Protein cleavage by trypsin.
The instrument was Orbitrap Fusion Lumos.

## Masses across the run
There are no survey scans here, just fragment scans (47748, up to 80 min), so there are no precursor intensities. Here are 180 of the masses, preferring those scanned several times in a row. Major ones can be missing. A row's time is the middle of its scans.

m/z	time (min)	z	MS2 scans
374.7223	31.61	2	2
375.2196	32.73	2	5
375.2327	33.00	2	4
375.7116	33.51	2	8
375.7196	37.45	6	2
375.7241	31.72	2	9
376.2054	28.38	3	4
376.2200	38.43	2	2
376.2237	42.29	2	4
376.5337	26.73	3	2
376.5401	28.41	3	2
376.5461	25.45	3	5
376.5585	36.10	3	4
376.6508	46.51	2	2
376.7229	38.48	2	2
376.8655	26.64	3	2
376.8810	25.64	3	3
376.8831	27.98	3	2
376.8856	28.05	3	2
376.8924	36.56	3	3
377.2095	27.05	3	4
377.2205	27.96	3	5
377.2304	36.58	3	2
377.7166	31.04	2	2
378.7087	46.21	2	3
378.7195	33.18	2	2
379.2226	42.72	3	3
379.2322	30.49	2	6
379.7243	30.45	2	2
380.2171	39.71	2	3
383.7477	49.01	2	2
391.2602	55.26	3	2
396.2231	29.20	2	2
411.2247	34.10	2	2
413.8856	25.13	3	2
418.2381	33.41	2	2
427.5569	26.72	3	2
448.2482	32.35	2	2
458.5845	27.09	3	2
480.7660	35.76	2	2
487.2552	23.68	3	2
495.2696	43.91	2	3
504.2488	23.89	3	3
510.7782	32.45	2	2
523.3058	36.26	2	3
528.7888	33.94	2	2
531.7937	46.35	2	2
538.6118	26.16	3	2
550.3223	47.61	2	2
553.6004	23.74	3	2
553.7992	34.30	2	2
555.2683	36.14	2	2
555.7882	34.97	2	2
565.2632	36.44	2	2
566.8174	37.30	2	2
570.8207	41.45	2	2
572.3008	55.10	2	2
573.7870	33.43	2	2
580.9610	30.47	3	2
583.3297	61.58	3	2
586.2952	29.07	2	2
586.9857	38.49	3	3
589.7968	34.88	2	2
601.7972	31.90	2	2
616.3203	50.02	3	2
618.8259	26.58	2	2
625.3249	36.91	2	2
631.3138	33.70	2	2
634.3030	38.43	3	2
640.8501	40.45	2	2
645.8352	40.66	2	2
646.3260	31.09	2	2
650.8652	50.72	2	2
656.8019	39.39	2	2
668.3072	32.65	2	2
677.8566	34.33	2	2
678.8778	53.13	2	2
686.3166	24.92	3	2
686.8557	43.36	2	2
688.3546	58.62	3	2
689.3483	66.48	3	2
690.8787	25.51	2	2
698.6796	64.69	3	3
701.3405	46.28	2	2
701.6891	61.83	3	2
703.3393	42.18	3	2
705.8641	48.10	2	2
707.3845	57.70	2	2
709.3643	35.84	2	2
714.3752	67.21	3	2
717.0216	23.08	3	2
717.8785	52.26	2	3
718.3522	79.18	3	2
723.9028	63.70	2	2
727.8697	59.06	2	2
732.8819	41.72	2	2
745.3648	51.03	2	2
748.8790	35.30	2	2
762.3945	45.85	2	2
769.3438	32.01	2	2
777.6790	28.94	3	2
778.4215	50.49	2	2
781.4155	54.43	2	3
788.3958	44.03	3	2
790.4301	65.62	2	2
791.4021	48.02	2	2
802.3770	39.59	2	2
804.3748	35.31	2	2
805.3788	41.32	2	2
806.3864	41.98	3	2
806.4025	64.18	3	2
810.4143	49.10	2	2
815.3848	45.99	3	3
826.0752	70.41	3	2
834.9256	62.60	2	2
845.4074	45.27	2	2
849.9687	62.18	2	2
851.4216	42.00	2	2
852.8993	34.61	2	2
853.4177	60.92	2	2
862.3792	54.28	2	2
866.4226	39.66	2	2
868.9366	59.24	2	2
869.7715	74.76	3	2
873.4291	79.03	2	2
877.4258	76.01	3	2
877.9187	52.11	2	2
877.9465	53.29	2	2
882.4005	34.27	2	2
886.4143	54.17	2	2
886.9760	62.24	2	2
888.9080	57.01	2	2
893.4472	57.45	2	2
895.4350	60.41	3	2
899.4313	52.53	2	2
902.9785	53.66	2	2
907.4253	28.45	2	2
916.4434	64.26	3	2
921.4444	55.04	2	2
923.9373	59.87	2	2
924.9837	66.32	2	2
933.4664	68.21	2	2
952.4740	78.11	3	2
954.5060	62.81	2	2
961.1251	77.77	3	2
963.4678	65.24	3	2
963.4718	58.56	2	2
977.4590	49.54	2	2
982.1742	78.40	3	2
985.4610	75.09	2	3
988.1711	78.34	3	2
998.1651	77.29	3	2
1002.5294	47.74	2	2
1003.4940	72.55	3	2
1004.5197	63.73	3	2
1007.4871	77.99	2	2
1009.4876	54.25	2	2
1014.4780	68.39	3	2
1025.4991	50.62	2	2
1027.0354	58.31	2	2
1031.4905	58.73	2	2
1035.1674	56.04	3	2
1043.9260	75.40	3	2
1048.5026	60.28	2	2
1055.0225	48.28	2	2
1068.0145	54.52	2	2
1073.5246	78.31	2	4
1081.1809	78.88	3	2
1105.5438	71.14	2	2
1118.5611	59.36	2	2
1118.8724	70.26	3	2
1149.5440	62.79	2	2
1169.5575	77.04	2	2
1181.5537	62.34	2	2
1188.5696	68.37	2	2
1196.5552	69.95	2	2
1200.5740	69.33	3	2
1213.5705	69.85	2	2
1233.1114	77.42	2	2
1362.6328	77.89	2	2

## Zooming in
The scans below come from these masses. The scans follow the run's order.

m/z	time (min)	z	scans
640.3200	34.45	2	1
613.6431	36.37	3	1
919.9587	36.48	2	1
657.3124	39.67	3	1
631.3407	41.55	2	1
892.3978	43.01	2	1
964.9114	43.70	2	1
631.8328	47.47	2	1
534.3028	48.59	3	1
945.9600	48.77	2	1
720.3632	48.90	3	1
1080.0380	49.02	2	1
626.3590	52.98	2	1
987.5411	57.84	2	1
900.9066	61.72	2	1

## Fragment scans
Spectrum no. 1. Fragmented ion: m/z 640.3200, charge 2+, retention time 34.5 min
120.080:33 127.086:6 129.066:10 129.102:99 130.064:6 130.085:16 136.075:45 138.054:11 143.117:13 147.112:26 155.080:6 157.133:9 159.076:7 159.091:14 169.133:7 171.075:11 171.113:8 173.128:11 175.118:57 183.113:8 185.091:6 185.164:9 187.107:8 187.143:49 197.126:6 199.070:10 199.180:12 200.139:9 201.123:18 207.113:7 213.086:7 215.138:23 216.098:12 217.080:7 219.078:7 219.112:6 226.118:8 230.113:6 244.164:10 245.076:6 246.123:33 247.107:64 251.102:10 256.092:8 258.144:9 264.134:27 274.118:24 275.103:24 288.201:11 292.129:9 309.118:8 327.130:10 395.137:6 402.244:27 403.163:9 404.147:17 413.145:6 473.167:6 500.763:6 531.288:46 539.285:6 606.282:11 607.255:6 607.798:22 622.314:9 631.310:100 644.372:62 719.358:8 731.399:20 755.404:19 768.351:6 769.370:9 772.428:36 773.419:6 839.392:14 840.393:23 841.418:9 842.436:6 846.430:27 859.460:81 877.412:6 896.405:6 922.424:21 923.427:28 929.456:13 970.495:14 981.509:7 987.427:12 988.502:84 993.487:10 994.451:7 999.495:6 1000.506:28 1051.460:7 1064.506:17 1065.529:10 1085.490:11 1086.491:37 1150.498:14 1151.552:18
ID: QYESQLENLR
ID confidence: 99%
Peak identities: precursor-H2O²⁺ at 631.310; y8 at 988.502; y7 at 859.460; y5 at 644.372; y1 at 175.118; y4 at 531.288; Y immonium at 136.075; y6 at 772.428; a2 at 264.134; y3 at 402.244; b2-NH3 at 275.103; b2-H2O at 274.118; y6-NH3 at 755.404; b3-NH3 at 404.147; y8-H2O at 970.495; y2 at 288.201; b2 at 292.129; b3-H2O at 403.163; y7-NH3 at 842.436

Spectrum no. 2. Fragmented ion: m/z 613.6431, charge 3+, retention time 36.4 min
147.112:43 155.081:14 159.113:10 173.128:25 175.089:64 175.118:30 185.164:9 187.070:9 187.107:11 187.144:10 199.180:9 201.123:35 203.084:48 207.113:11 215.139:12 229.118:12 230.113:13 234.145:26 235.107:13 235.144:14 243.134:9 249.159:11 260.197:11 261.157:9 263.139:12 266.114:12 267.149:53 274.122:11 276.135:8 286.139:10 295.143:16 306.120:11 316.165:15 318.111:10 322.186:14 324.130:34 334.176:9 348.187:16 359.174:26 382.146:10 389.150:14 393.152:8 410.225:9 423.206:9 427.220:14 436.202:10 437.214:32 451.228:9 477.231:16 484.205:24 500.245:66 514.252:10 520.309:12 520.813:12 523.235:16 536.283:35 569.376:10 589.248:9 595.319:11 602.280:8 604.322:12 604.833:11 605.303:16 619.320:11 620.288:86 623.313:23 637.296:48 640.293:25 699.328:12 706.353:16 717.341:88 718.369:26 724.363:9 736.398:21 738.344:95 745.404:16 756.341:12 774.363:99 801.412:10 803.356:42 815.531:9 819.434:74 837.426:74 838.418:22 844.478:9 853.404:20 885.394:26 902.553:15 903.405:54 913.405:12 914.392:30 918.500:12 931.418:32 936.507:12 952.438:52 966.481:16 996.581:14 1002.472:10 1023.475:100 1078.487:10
ID: GEHLVSLTVEGPPSSDSK
ID confidence: 99%
Peak identities: y8 at 774.363; y7 at 717.341; y6 at 620.288; b8-H2O at 819.434; y3²⁺ at 175.089; y9 at 903.405; y1 at 147.112; b5 at 536.283; b3 at 324.130; b4 at 437.214; y9-H2O at 885.394; y2 at 234.145; y7²⁺ at 359.174; internal PPSSD at 484.205; b6 at 623.313; b7 at 736.398; b6-H2O at 605.303; y5 at 523.235; y7-H2O at 699.328; b9-H2O at 918.500; b9 at 936.507; b3-H2O at 306.120; a6 at 595.319; y4 at 436.202; internal VEG at 286.139; y10 at 1002.472; b2 at 187.070; b8-H2O²⁺ at 410.225; y6-H2O at 602.280

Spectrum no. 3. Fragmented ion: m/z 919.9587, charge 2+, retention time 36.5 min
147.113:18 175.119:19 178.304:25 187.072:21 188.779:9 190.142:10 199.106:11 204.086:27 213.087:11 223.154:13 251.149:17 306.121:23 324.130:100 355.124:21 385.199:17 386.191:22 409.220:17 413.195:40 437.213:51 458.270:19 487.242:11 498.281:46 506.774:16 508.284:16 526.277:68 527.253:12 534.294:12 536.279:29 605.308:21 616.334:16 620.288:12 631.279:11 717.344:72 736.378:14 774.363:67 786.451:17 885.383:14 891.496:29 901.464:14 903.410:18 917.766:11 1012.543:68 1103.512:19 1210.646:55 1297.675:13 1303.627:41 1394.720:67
Same neutral mass as scan 2, at another charge and at about the same time. Recurring here: scan 2's b3, b4, b5, y1, y6, y7, y8 and y9.
ID: GEHLVSLTVEGPPSSDSK
ID confidence: 99%
Peak identities: b3 at 324.130; y7 at 717.344; y8 at 774.363; b4 at 437.213; y13 at 1303.627; b5 at 536.279; b3-H2O at 306.121; b6-H2O at 605.308; b2 at 187.072; y11 at 1103.512; y9 at 903.410; y1 at 147.113; a4 at 409.220; a5 at 508.284; y9-H2O at 885.383; y6 at 620.288

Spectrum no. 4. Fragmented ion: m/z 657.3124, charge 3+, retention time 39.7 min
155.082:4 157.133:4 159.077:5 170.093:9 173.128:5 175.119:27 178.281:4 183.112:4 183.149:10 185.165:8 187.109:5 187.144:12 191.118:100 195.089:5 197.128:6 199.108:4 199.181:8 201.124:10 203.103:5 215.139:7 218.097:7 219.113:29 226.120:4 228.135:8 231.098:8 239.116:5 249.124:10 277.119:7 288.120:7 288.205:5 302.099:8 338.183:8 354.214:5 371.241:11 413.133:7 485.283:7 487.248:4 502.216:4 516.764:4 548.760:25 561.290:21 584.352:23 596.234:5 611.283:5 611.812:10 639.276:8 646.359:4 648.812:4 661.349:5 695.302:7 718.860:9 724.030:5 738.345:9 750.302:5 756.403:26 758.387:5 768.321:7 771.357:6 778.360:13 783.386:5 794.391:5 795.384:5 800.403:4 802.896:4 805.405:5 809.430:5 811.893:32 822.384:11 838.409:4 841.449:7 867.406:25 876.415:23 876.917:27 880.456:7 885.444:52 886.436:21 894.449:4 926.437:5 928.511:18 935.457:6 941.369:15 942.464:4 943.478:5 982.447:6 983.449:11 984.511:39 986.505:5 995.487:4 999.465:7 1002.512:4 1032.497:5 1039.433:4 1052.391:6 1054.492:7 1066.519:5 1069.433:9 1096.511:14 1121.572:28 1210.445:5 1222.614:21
ID: AFEGEDVTHVEGDVNPVR
ID confidence: 99%
Peak identities: a2 at 191.118; y8 at 885.444; y9 at 984.511; y15²⁺ at 811.893; b2 at 219.113; y10 at 1121.572; y16²⁺ isotope at 876.917; y1 at 175.119; y7 at 756.403; y16-H2O²⁺ at 867.406; y5 at 584.352; y16²⁺ at 876.415; y11 at 1222.614; y10²⁺ at 561.290; y3 at 371.241; internal FE-CO at 249.124; y11²⁺ at 611.812; internal VT at 201.124; y13²⁺ at 718.860; internal VTH at 338.183; internal GED at 302.099; y4 at 485.283; internal FE at 277.119; internal PV at 197.128; internal VT-CO at 173.128; internal TH at 239.116; y12²⁺ at 661.349; y3-NH3 at 354.214; y14²⁺ at 783.386; internal VT-H2O at 183.112

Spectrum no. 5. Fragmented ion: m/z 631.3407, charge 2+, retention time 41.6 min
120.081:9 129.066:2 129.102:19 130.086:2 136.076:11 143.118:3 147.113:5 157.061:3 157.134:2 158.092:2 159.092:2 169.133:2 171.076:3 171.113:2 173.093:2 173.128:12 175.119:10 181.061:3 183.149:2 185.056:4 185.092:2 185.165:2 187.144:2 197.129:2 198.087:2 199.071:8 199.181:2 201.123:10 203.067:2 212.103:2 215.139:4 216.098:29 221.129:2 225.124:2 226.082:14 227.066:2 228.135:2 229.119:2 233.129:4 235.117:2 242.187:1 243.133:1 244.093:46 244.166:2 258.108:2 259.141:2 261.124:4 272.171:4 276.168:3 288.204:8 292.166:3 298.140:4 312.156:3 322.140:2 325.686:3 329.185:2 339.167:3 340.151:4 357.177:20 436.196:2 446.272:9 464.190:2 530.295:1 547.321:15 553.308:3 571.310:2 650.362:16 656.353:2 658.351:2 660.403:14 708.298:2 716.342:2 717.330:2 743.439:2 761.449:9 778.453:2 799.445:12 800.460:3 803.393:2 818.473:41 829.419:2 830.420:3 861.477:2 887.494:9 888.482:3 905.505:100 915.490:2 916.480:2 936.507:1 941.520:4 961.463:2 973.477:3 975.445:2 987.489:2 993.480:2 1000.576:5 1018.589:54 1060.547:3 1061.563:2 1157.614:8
ID: NELSGTLTGLTR
ID confidence: 99%
Peak identities: y9 at 905.505; y10 at 1018.589; b2 at 244.093; y8 at 818.473; a2 at 216.098; b3 at 357.177; y5 at 547.321; y6 at 660.403; b2-H2O at 226.082; internal LS-CO at 173.128; y1 at 175.119; internal LS at 201.123; y4 at 446.272; y7 at 761.449; y9-H2O at 887.494; y10-H2O at 1000.576; b3-NH3 at 340.151; internal TL at 215.139; y2 at 276.168; y8-H2O at 800.460; internal GL-CO at 143.118; b3-H2O at 339.167; y9-NH3 at 888.482; internal TL-CO at 187.144; internal TL-H2O at 197.129; internal GL at 171.113; b2-NH3 at 227.066; y7-H2O at 743.439; y2-NH3 at 259.141; y1-NH3 at 158.092; internal EL-H2O at 225.124; a3 at 329.185; internal EL at 243.133; y5-NH3 at 530.295

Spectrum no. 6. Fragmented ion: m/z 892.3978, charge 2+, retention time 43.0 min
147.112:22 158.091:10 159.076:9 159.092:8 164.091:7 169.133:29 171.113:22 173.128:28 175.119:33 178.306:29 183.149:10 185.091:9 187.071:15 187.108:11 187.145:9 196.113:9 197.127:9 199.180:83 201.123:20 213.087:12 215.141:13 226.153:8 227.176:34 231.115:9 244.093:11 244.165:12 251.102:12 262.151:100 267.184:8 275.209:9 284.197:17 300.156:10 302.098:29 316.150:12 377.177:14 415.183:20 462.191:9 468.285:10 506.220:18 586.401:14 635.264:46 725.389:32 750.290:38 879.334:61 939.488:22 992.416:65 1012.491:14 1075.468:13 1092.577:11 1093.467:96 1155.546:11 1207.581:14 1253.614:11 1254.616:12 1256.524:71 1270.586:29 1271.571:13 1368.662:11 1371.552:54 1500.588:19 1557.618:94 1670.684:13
ID: ILGEN(deam)YTIEDEEDSR
ID confidence: 99%
Peak identities: y2 at 262.151; y9 at 1093.467; y13 at 1557.618; a2 at 199.180; y10 at 1256.524; y8 at 992.416; y7 at 879.334; y11 at 1371.552; y5 at 635.264; y6 at 750.290; b2 at 227.176; y1 at 175.119; internal GEN(deam) at 302.098; internal LG at 171.113; internal LGEN(deam) at 415.183; y12 at 1500.588; y4 at 506.220; b3 at 284.197; internal GE at 187.071; y3 at 377.177; internal TI at 215.141; y1-NH3 at 158.091; internal LGE at 300.156; internal GE-CO at 159.076; internal TI-H2O at 197.127; internal TI-CO at 187.145

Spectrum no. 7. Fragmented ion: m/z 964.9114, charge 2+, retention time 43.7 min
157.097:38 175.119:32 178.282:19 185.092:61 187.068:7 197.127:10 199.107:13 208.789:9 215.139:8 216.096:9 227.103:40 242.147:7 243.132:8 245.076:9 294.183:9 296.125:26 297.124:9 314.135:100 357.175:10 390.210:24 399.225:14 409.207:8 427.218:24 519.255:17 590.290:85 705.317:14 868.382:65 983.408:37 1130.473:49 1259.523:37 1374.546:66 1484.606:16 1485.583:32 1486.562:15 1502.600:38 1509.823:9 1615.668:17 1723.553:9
ID: SPELQDEFN(deam)YN(deam)AESQR
ID confidence: 99%
Peak identities: b3 at 314.135; y5 at 590.290; y11 at 1374.546; y7 at 868.382; b2 at 185.092; y9 at 1130.473; internal PE at 227.103; a2 at 157.097; y12 at 1502.600; y10 at 1259.523; y8 at 983.408; y12-NH3 at 1485.583; y1 at 175.119; b3-H2O at 296.125; y3 at 390.210; b4 at 427.218; y13 at 1615.668; y4 at 519.255; y12-H2O at 1484.606; a4 at 399.225; y6 at 705.317; internal PE-CO at 199.107; internal LQD at 357.175; internal DE at 245.076; internal SQ at 216.096; b4-H2O at 409.207; internal EL-CO at 215.139; internal EL at 243.132

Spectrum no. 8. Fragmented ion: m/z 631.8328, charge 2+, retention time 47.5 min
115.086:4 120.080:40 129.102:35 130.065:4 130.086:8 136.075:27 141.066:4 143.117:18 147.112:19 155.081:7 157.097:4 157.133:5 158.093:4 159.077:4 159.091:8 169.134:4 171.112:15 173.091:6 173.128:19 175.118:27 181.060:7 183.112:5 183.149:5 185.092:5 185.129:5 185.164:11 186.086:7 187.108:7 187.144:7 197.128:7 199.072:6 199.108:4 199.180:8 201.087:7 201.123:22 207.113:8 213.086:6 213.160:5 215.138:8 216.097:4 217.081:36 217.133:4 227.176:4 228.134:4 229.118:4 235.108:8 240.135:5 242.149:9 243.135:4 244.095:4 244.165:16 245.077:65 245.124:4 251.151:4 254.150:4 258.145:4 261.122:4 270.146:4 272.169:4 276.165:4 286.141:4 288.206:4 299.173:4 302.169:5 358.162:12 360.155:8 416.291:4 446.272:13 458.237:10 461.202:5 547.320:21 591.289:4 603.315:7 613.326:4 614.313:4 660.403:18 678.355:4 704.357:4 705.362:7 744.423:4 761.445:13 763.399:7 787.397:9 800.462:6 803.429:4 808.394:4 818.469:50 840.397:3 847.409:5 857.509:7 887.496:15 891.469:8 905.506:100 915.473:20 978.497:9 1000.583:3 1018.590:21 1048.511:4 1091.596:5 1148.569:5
Against scan 5, the neutral mass is about 0.98 Da heavier. Shared peaks include that scan's y2, y4, y5, y6, y7, y8, y9 and y10. Moved by the same mass: scan 5's b2 to 245.077, b3 to 358.162.
ID: N(deam)ELSGTLTGLTR
ID confidence: 95%
Peak identities: y9 at 905.506; b2 at 245.077; y8 at 818.469; a2 at 217.081; y1 at 175.118; y10 at 1018.590; y5 at 547.320; y6 at 660.403; y9-H2O at 887.496; y4 at 446.272; y7 at 761.445; b3 at 358.162; y8-H2O at 800.462; internal LSG-H2O at 240.135; y7-NH3 at 744.423; y1-NH3 at 158.093; internal LSG at 258.145; y2 at 276.165; y10-H2O at 1000.583

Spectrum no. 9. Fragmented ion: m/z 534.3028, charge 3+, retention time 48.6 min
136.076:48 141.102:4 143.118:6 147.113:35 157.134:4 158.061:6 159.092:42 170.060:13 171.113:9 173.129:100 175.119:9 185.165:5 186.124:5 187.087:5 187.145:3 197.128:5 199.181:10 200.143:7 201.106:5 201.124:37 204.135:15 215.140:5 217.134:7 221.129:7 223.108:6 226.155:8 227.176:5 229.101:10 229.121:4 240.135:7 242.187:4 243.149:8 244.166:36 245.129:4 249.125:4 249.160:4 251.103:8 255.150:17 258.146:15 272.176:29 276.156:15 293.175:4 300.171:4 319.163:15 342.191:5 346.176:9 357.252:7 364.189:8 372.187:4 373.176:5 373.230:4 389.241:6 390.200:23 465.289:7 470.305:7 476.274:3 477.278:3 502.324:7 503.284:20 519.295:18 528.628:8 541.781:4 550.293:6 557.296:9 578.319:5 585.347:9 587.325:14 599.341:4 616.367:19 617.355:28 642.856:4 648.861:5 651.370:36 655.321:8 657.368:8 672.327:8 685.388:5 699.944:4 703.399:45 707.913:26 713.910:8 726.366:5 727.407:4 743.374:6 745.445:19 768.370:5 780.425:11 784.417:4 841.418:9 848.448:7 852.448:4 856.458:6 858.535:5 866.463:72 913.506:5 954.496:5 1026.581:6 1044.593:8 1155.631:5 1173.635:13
ID: WLKEDALKDLIEK
ID confidence: 99%
Peak identities: W immonium at 159.092; y11²⁺ at 651.370; y1 at 147.113; a2 at 272.176; y5 at 617.355; y12²⁺ at 707.913; y6 at 745.445; y2-H2O at 258.146; y2 at 276.156; y10²⁺ at 587.325; y10 at 1173.635; precursor-NH3³⁺ at 528.628; y4-NH3²⁺ at 243.149; b5 at 672.327; y9 at 1044.593; y4 at 502.324; y8²⁺ at 465.289; b7 at 856.458; y9-H2O at 1026.581; y3 at 389.241; b9²⁺ at 550.293; b6 at 743.374; internal KED at 373.176; y10-H2O²⁺ at 578.319; y10-H2O at 1155.631; y7 at 858.535; y11-NH3²⁺ at 642.856; y5-H2O at 599.341; b2 at 300.171; b9-NH3²⁺ at 541.781; b6²⁺ at 372.187; y6²⁺ at 373.230

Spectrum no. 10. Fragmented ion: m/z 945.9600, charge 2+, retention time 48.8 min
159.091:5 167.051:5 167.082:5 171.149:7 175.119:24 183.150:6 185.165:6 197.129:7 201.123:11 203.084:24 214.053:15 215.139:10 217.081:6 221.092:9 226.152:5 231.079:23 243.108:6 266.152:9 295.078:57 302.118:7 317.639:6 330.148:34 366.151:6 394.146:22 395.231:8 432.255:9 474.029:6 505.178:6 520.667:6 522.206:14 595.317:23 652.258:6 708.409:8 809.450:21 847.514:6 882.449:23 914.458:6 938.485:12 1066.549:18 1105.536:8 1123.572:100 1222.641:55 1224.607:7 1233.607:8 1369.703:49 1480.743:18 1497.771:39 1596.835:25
ID: M(ox)M(ox)VQFVGQETIYSGLR
ID confidence: 99%
Peak identities: y10 at 1123.572; b2 at 295.078; y11 at 1222.641; y12 at 1369.703; y13 at 1497.771; b3-CH4SO at 330.148; y14 at 1596.835; y1 at 175.119; b2-CH4SO at 231.079; y5 at 595.317; b3 at 394.146; y7 at 809.450; y13-NH3 at 1480.743; y9 at 1066.549; b4 at 522.206; y8 at 938.485; internal TI at 215.139; y4 at 432.255; y6 at 708.409; internal TI-H2O at 197.129; b4-NH3 at 505.178; a3 at 366.151

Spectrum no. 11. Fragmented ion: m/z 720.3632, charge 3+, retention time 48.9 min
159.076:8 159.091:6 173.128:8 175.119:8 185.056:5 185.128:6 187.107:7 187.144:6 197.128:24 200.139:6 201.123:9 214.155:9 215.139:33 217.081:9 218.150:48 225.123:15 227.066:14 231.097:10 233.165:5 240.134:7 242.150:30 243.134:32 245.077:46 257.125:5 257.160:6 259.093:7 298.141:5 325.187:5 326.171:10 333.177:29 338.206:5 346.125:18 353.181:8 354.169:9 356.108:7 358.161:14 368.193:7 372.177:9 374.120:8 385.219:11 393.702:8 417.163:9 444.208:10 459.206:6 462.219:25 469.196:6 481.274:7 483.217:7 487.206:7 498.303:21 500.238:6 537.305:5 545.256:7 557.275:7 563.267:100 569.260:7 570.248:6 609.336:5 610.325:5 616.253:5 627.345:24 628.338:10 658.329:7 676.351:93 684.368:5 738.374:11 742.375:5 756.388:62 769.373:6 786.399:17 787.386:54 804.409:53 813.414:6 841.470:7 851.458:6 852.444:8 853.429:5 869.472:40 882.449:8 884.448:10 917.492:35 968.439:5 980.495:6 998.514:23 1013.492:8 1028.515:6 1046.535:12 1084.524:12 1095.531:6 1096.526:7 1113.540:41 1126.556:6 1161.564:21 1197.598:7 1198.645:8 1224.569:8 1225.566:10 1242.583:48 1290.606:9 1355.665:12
ID: KQQIEELEDELQITEDAK
ID confidence: 99%
Peak identities: y5 at 563.267; y6 at 676.351; b6 at 756.388; y7-NH3 at 787.386; y7 at 804.409; y2 at 218.150; b10 at 1242.583; internal ED at 245.077; b9 at 1113.540; b7 at 869.472; y8 at 917.492; internal IT at 215.139; internal IE at 243.134; internal QI at 242.150; y3 at 333.177; y4 at 462.219; b5 at 627.345; internal IT-H2O at 197.128; b8 at 998.514; y10 at 1161.564; b4 at 498.303; internal TED at 346.125; y7-H2O at 786.399; internal IE-H2O at 225.123; internal ED-H2O at 227.066; internal LED at 358.161; b11 at 1355.665; y9 at 1046.535; b3 at 385.219; b6-H2O at 738.374; y4-H2O at 444.208; b10-NH3 at 1225.566; internal TE at 231.097; y11 at 1290.606; internal ED-CO at 217.081; internal IEE at 372.177; internal QI-CO at 214.155; y2-NH3 at 201.123; internal TEDA at 417.163; y7-H2O²⁺ at 393.702; internal EDE at 374.120; b10-H2O at 1224.569; b7-NH3 at 852.444; b3-NH3 at 368.193; internal EE at 259.093; internal ELED at 487.206; b9-H2O isotope at 1096.526; b2-NH3 at 240.134; internal EDE-H2O at 356.108; b4-NH3 at 481.274; b9²⁺ at 557.275; y5-H2O at 545.256; y2-H2O at 200.139; b2 at 257.160; internal ITED at 459.206; b7-H2O at 851.458; internal IT-CO at 187.144; b8-H2O at 980.495; internal QIEE at 500.238; b9-H2O at 1095.531; internal QQ at 257.125; b5-H2O at 609.336; b5-NH3 at 610.325

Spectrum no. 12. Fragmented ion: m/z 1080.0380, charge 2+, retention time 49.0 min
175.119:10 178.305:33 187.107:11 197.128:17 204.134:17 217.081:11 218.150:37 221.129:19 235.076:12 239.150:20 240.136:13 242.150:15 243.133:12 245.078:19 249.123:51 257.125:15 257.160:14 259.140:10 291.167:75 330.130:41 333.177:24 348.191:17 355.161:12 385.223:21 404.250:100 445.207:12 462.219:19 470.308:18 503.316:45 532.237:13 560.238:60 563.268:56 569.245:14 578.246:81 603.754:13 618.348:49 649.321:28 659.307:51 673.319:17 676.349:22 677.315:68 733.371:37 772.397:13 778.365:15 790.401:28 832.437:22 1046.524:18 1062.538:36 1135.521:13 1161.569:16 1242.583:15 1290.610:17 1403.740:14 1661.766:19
The same neutral mass as scan 11, in a different charge state and at about the same time. Shared peaks include that scan's y2, y3, y4, y5, y6, y9, y10 and y11.
ID: KQQIEELEDELQITEDAK
ID confidence: 99%
Peak identities: y5 at 563.268; b12-H2O²⁺ at 733.371; y2 at 218.150; b13-NH3²⁺ at 790.401; y3 at 333.177; y6 at 676.349; b3 at 385.223; b2-H2O at 239.150; y14 at 1661.766; y4 at 462.219; y9 at 1046.524; y11 at 1290.610; y10 at 1161.569; b10 at 1242.583; b2 at 257.160; b2-NH3 at 240.136

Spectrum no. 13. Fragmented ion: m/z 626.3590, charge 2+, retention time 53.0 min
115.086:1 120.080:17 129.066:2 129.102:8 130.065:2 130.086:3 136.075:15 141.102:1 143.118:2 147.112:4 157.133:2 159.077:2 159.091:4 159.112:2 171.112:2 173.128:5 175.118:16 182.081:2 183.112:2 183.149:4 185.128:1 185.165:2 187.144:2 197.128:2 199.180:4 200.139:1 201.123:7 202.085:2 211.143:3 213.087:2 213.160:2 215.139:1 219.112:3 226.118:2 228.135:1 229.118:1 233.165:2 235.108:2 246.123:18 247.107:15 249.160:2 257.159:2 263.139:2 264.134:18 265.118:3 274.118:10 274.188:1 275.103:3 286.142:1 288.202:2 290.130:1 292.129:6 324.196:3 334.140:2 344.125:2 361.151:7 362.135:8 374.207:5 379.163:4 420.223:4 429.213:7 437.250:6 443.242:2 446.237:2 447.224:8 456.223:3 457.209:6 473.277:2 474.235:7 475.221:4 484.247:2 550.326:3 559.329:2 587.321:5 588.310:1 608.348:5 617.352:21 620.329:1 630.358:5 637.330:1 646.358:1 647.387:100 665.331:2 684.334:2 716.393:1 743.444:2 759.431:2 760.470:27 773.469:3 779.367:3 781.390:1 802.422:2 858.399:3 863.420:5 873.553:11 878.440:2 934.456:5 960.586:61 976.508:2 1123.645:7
ID: QYSLLPIYVR
ID confidence: 99%
Peak identities: y5 at 647.387; y8 at 960.586; y6 at 760.470; precursor-H2O²⁺ at 617.352; a2 at 264.134; y1 at 175.118; Y immonium at 136.075; y7 at 873.553; b2-H2O at 274.118; b3-NH3 at 362.135; b3-H2O at 361.151; internal SL at 201.123; b4-H2O at 474.235; y9 at 1123.645; y3 at 437.250; b2 at 292.129; y5-NH3 at 630.358; b5-H2O at 587.321; internal PIY at 374.207; internal SL-CO at 173.128; b4-NH3 at 475.221; internal LP-CO at 183.149; y3-NH3 at 420.223; b3 at 379.163; y5²⁺ at 324.196; b2-NH3 at 275.103; internal LP at 211.143; internal SL-H2O at 183.112; y2-NH3 at 257.159; internal PIYV at 473.277; y6-NH3 at 743.444; internal YV at 263.139; y2 at 274.188

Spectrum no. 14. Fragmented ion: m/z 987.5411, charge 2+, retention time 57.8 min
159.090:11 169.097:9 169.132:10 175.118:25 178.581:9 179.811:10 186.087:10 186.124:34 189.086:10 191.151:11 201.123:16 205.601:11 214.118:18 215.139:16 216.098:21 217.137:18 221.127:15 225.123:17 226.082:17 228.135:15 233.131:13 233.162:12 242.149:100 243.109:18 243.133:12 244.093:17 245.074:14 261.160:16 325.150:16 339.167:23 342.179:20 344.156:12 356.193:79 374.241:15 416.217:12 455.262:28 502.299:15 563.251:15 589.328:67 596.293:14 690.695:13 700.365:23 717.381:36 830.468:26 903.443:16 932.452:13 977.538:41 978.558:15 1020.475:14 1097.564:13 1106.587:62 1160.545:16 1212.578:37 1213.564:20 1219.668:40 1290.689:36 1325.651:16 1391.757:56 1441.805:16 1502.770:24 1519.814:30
ID: LQNVQTALEFLQSQQVK
ID confidence: 99%
Peak identities: b2 at 242.149; b3 at 356.193; y5 at 589.328; y9 at 1106.587; y12 at 1391.757; y8 at 977.538; y10 at 1219.668; y6 at 717.381; y11 at 1290.689; internal NV-CO at 186.124; y13 at 1519.814; b4 at 455.262; y7 at 830.468; y13-NH3 at 1502.770; y6-NH3 at 700.365; b3-NH3 at 339.167; internal QS at 216.098; internal QNV at 342.179; internal NV at 214.118; internal QN at 243.109; b2-NH3 at 225.123; internal LE-CO at 215.139; internal FL at 261.160; internal VQ at 228.135; y4 at 502.299; y3 at 374.241; internal LE at 243.133; internal QSQ at 344.156

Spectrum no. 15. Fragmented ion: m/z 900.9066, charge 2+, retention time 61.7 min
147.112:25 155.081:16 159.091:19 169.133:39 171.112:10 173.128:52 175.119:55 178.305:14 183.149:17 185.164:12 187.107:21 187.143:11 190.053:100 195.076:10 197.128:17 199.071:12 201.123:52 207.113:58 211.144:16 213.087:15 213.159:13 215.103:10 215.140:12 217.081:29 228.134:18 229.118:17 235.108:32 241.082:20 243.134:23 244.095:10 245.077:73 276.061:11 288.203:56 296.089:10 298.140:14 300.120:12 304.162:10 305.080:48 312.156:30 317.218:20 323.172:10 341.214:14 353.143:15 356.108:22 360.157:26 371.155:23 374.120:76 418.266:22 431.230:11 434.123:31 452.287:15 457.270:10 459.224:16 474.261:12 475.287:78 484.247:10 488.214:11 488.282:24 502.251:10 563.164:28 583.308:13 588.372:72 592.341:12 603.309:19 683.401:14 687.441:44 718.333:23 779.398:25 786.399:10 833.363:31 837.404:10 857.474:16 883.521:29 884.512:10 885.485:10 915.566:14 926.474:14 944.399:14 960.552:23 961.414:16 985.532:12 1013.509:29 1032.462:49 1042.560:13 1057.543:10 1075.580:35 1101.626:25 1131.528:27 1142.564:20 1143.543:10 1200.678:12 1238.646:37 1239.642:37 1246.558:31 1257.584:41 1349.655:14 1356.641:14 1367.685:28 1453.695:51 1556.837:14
ID: (ac)-M(ox)DEEYDC(cam)IVLGTGLK
ID confidence: 99%
Peak identities: b1 at 190.053; y5 at 475.287; internal DEE at 374.120; y6 at 588.372; b2 at 305.080; y7 at 687.441; y11 isotope at 1239.642; y11 at 1238.646; y10 at 1075.580; b3 at 434.123; y12 at 1367.685; b4 at 563.164; y1 at 147.112; y9 at 960.552; internal DEE-H2O at 356.108; y4 at 418.266; y3 at 317.218; b2-CH4SO at 241.082; internal DC(cam)IV at 488.214

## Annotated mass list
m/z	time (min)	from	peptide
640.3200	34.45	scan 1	QYESQLENLR
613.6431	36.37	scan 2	GEHLVSLTVEGPPSSDSK
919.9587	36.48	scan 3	GEHLVSLTVEGPPSSDSK
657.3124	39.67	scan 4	AFEGEDVTHVEGDVNPVR
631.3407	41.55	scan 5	NELSGTLTGLTR
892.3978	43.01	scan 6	ILGEN(deam)YTIEDEEDSR
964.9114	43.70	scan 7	SPELQDEFN(deam)YN(deam)AESQR
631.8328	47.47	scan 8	N(deam)ELSGTLTGLTR
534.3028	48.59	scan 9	WLKEDALKDLIEK
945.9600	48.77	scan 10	M(ox)M(ox)VQFVGQETIYSGLR
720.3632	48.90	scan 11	KQQIEELEDELQITEDAK
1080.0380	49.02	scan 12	KQQIEELEDELQITEDAK
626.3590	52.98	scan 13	QYSLLPIYVR
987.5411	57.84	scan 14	LQNVQTALEFLQSQQVK
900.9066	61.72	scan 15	(ac)-M(ox)DEEYDC(cam)IVLGTGLK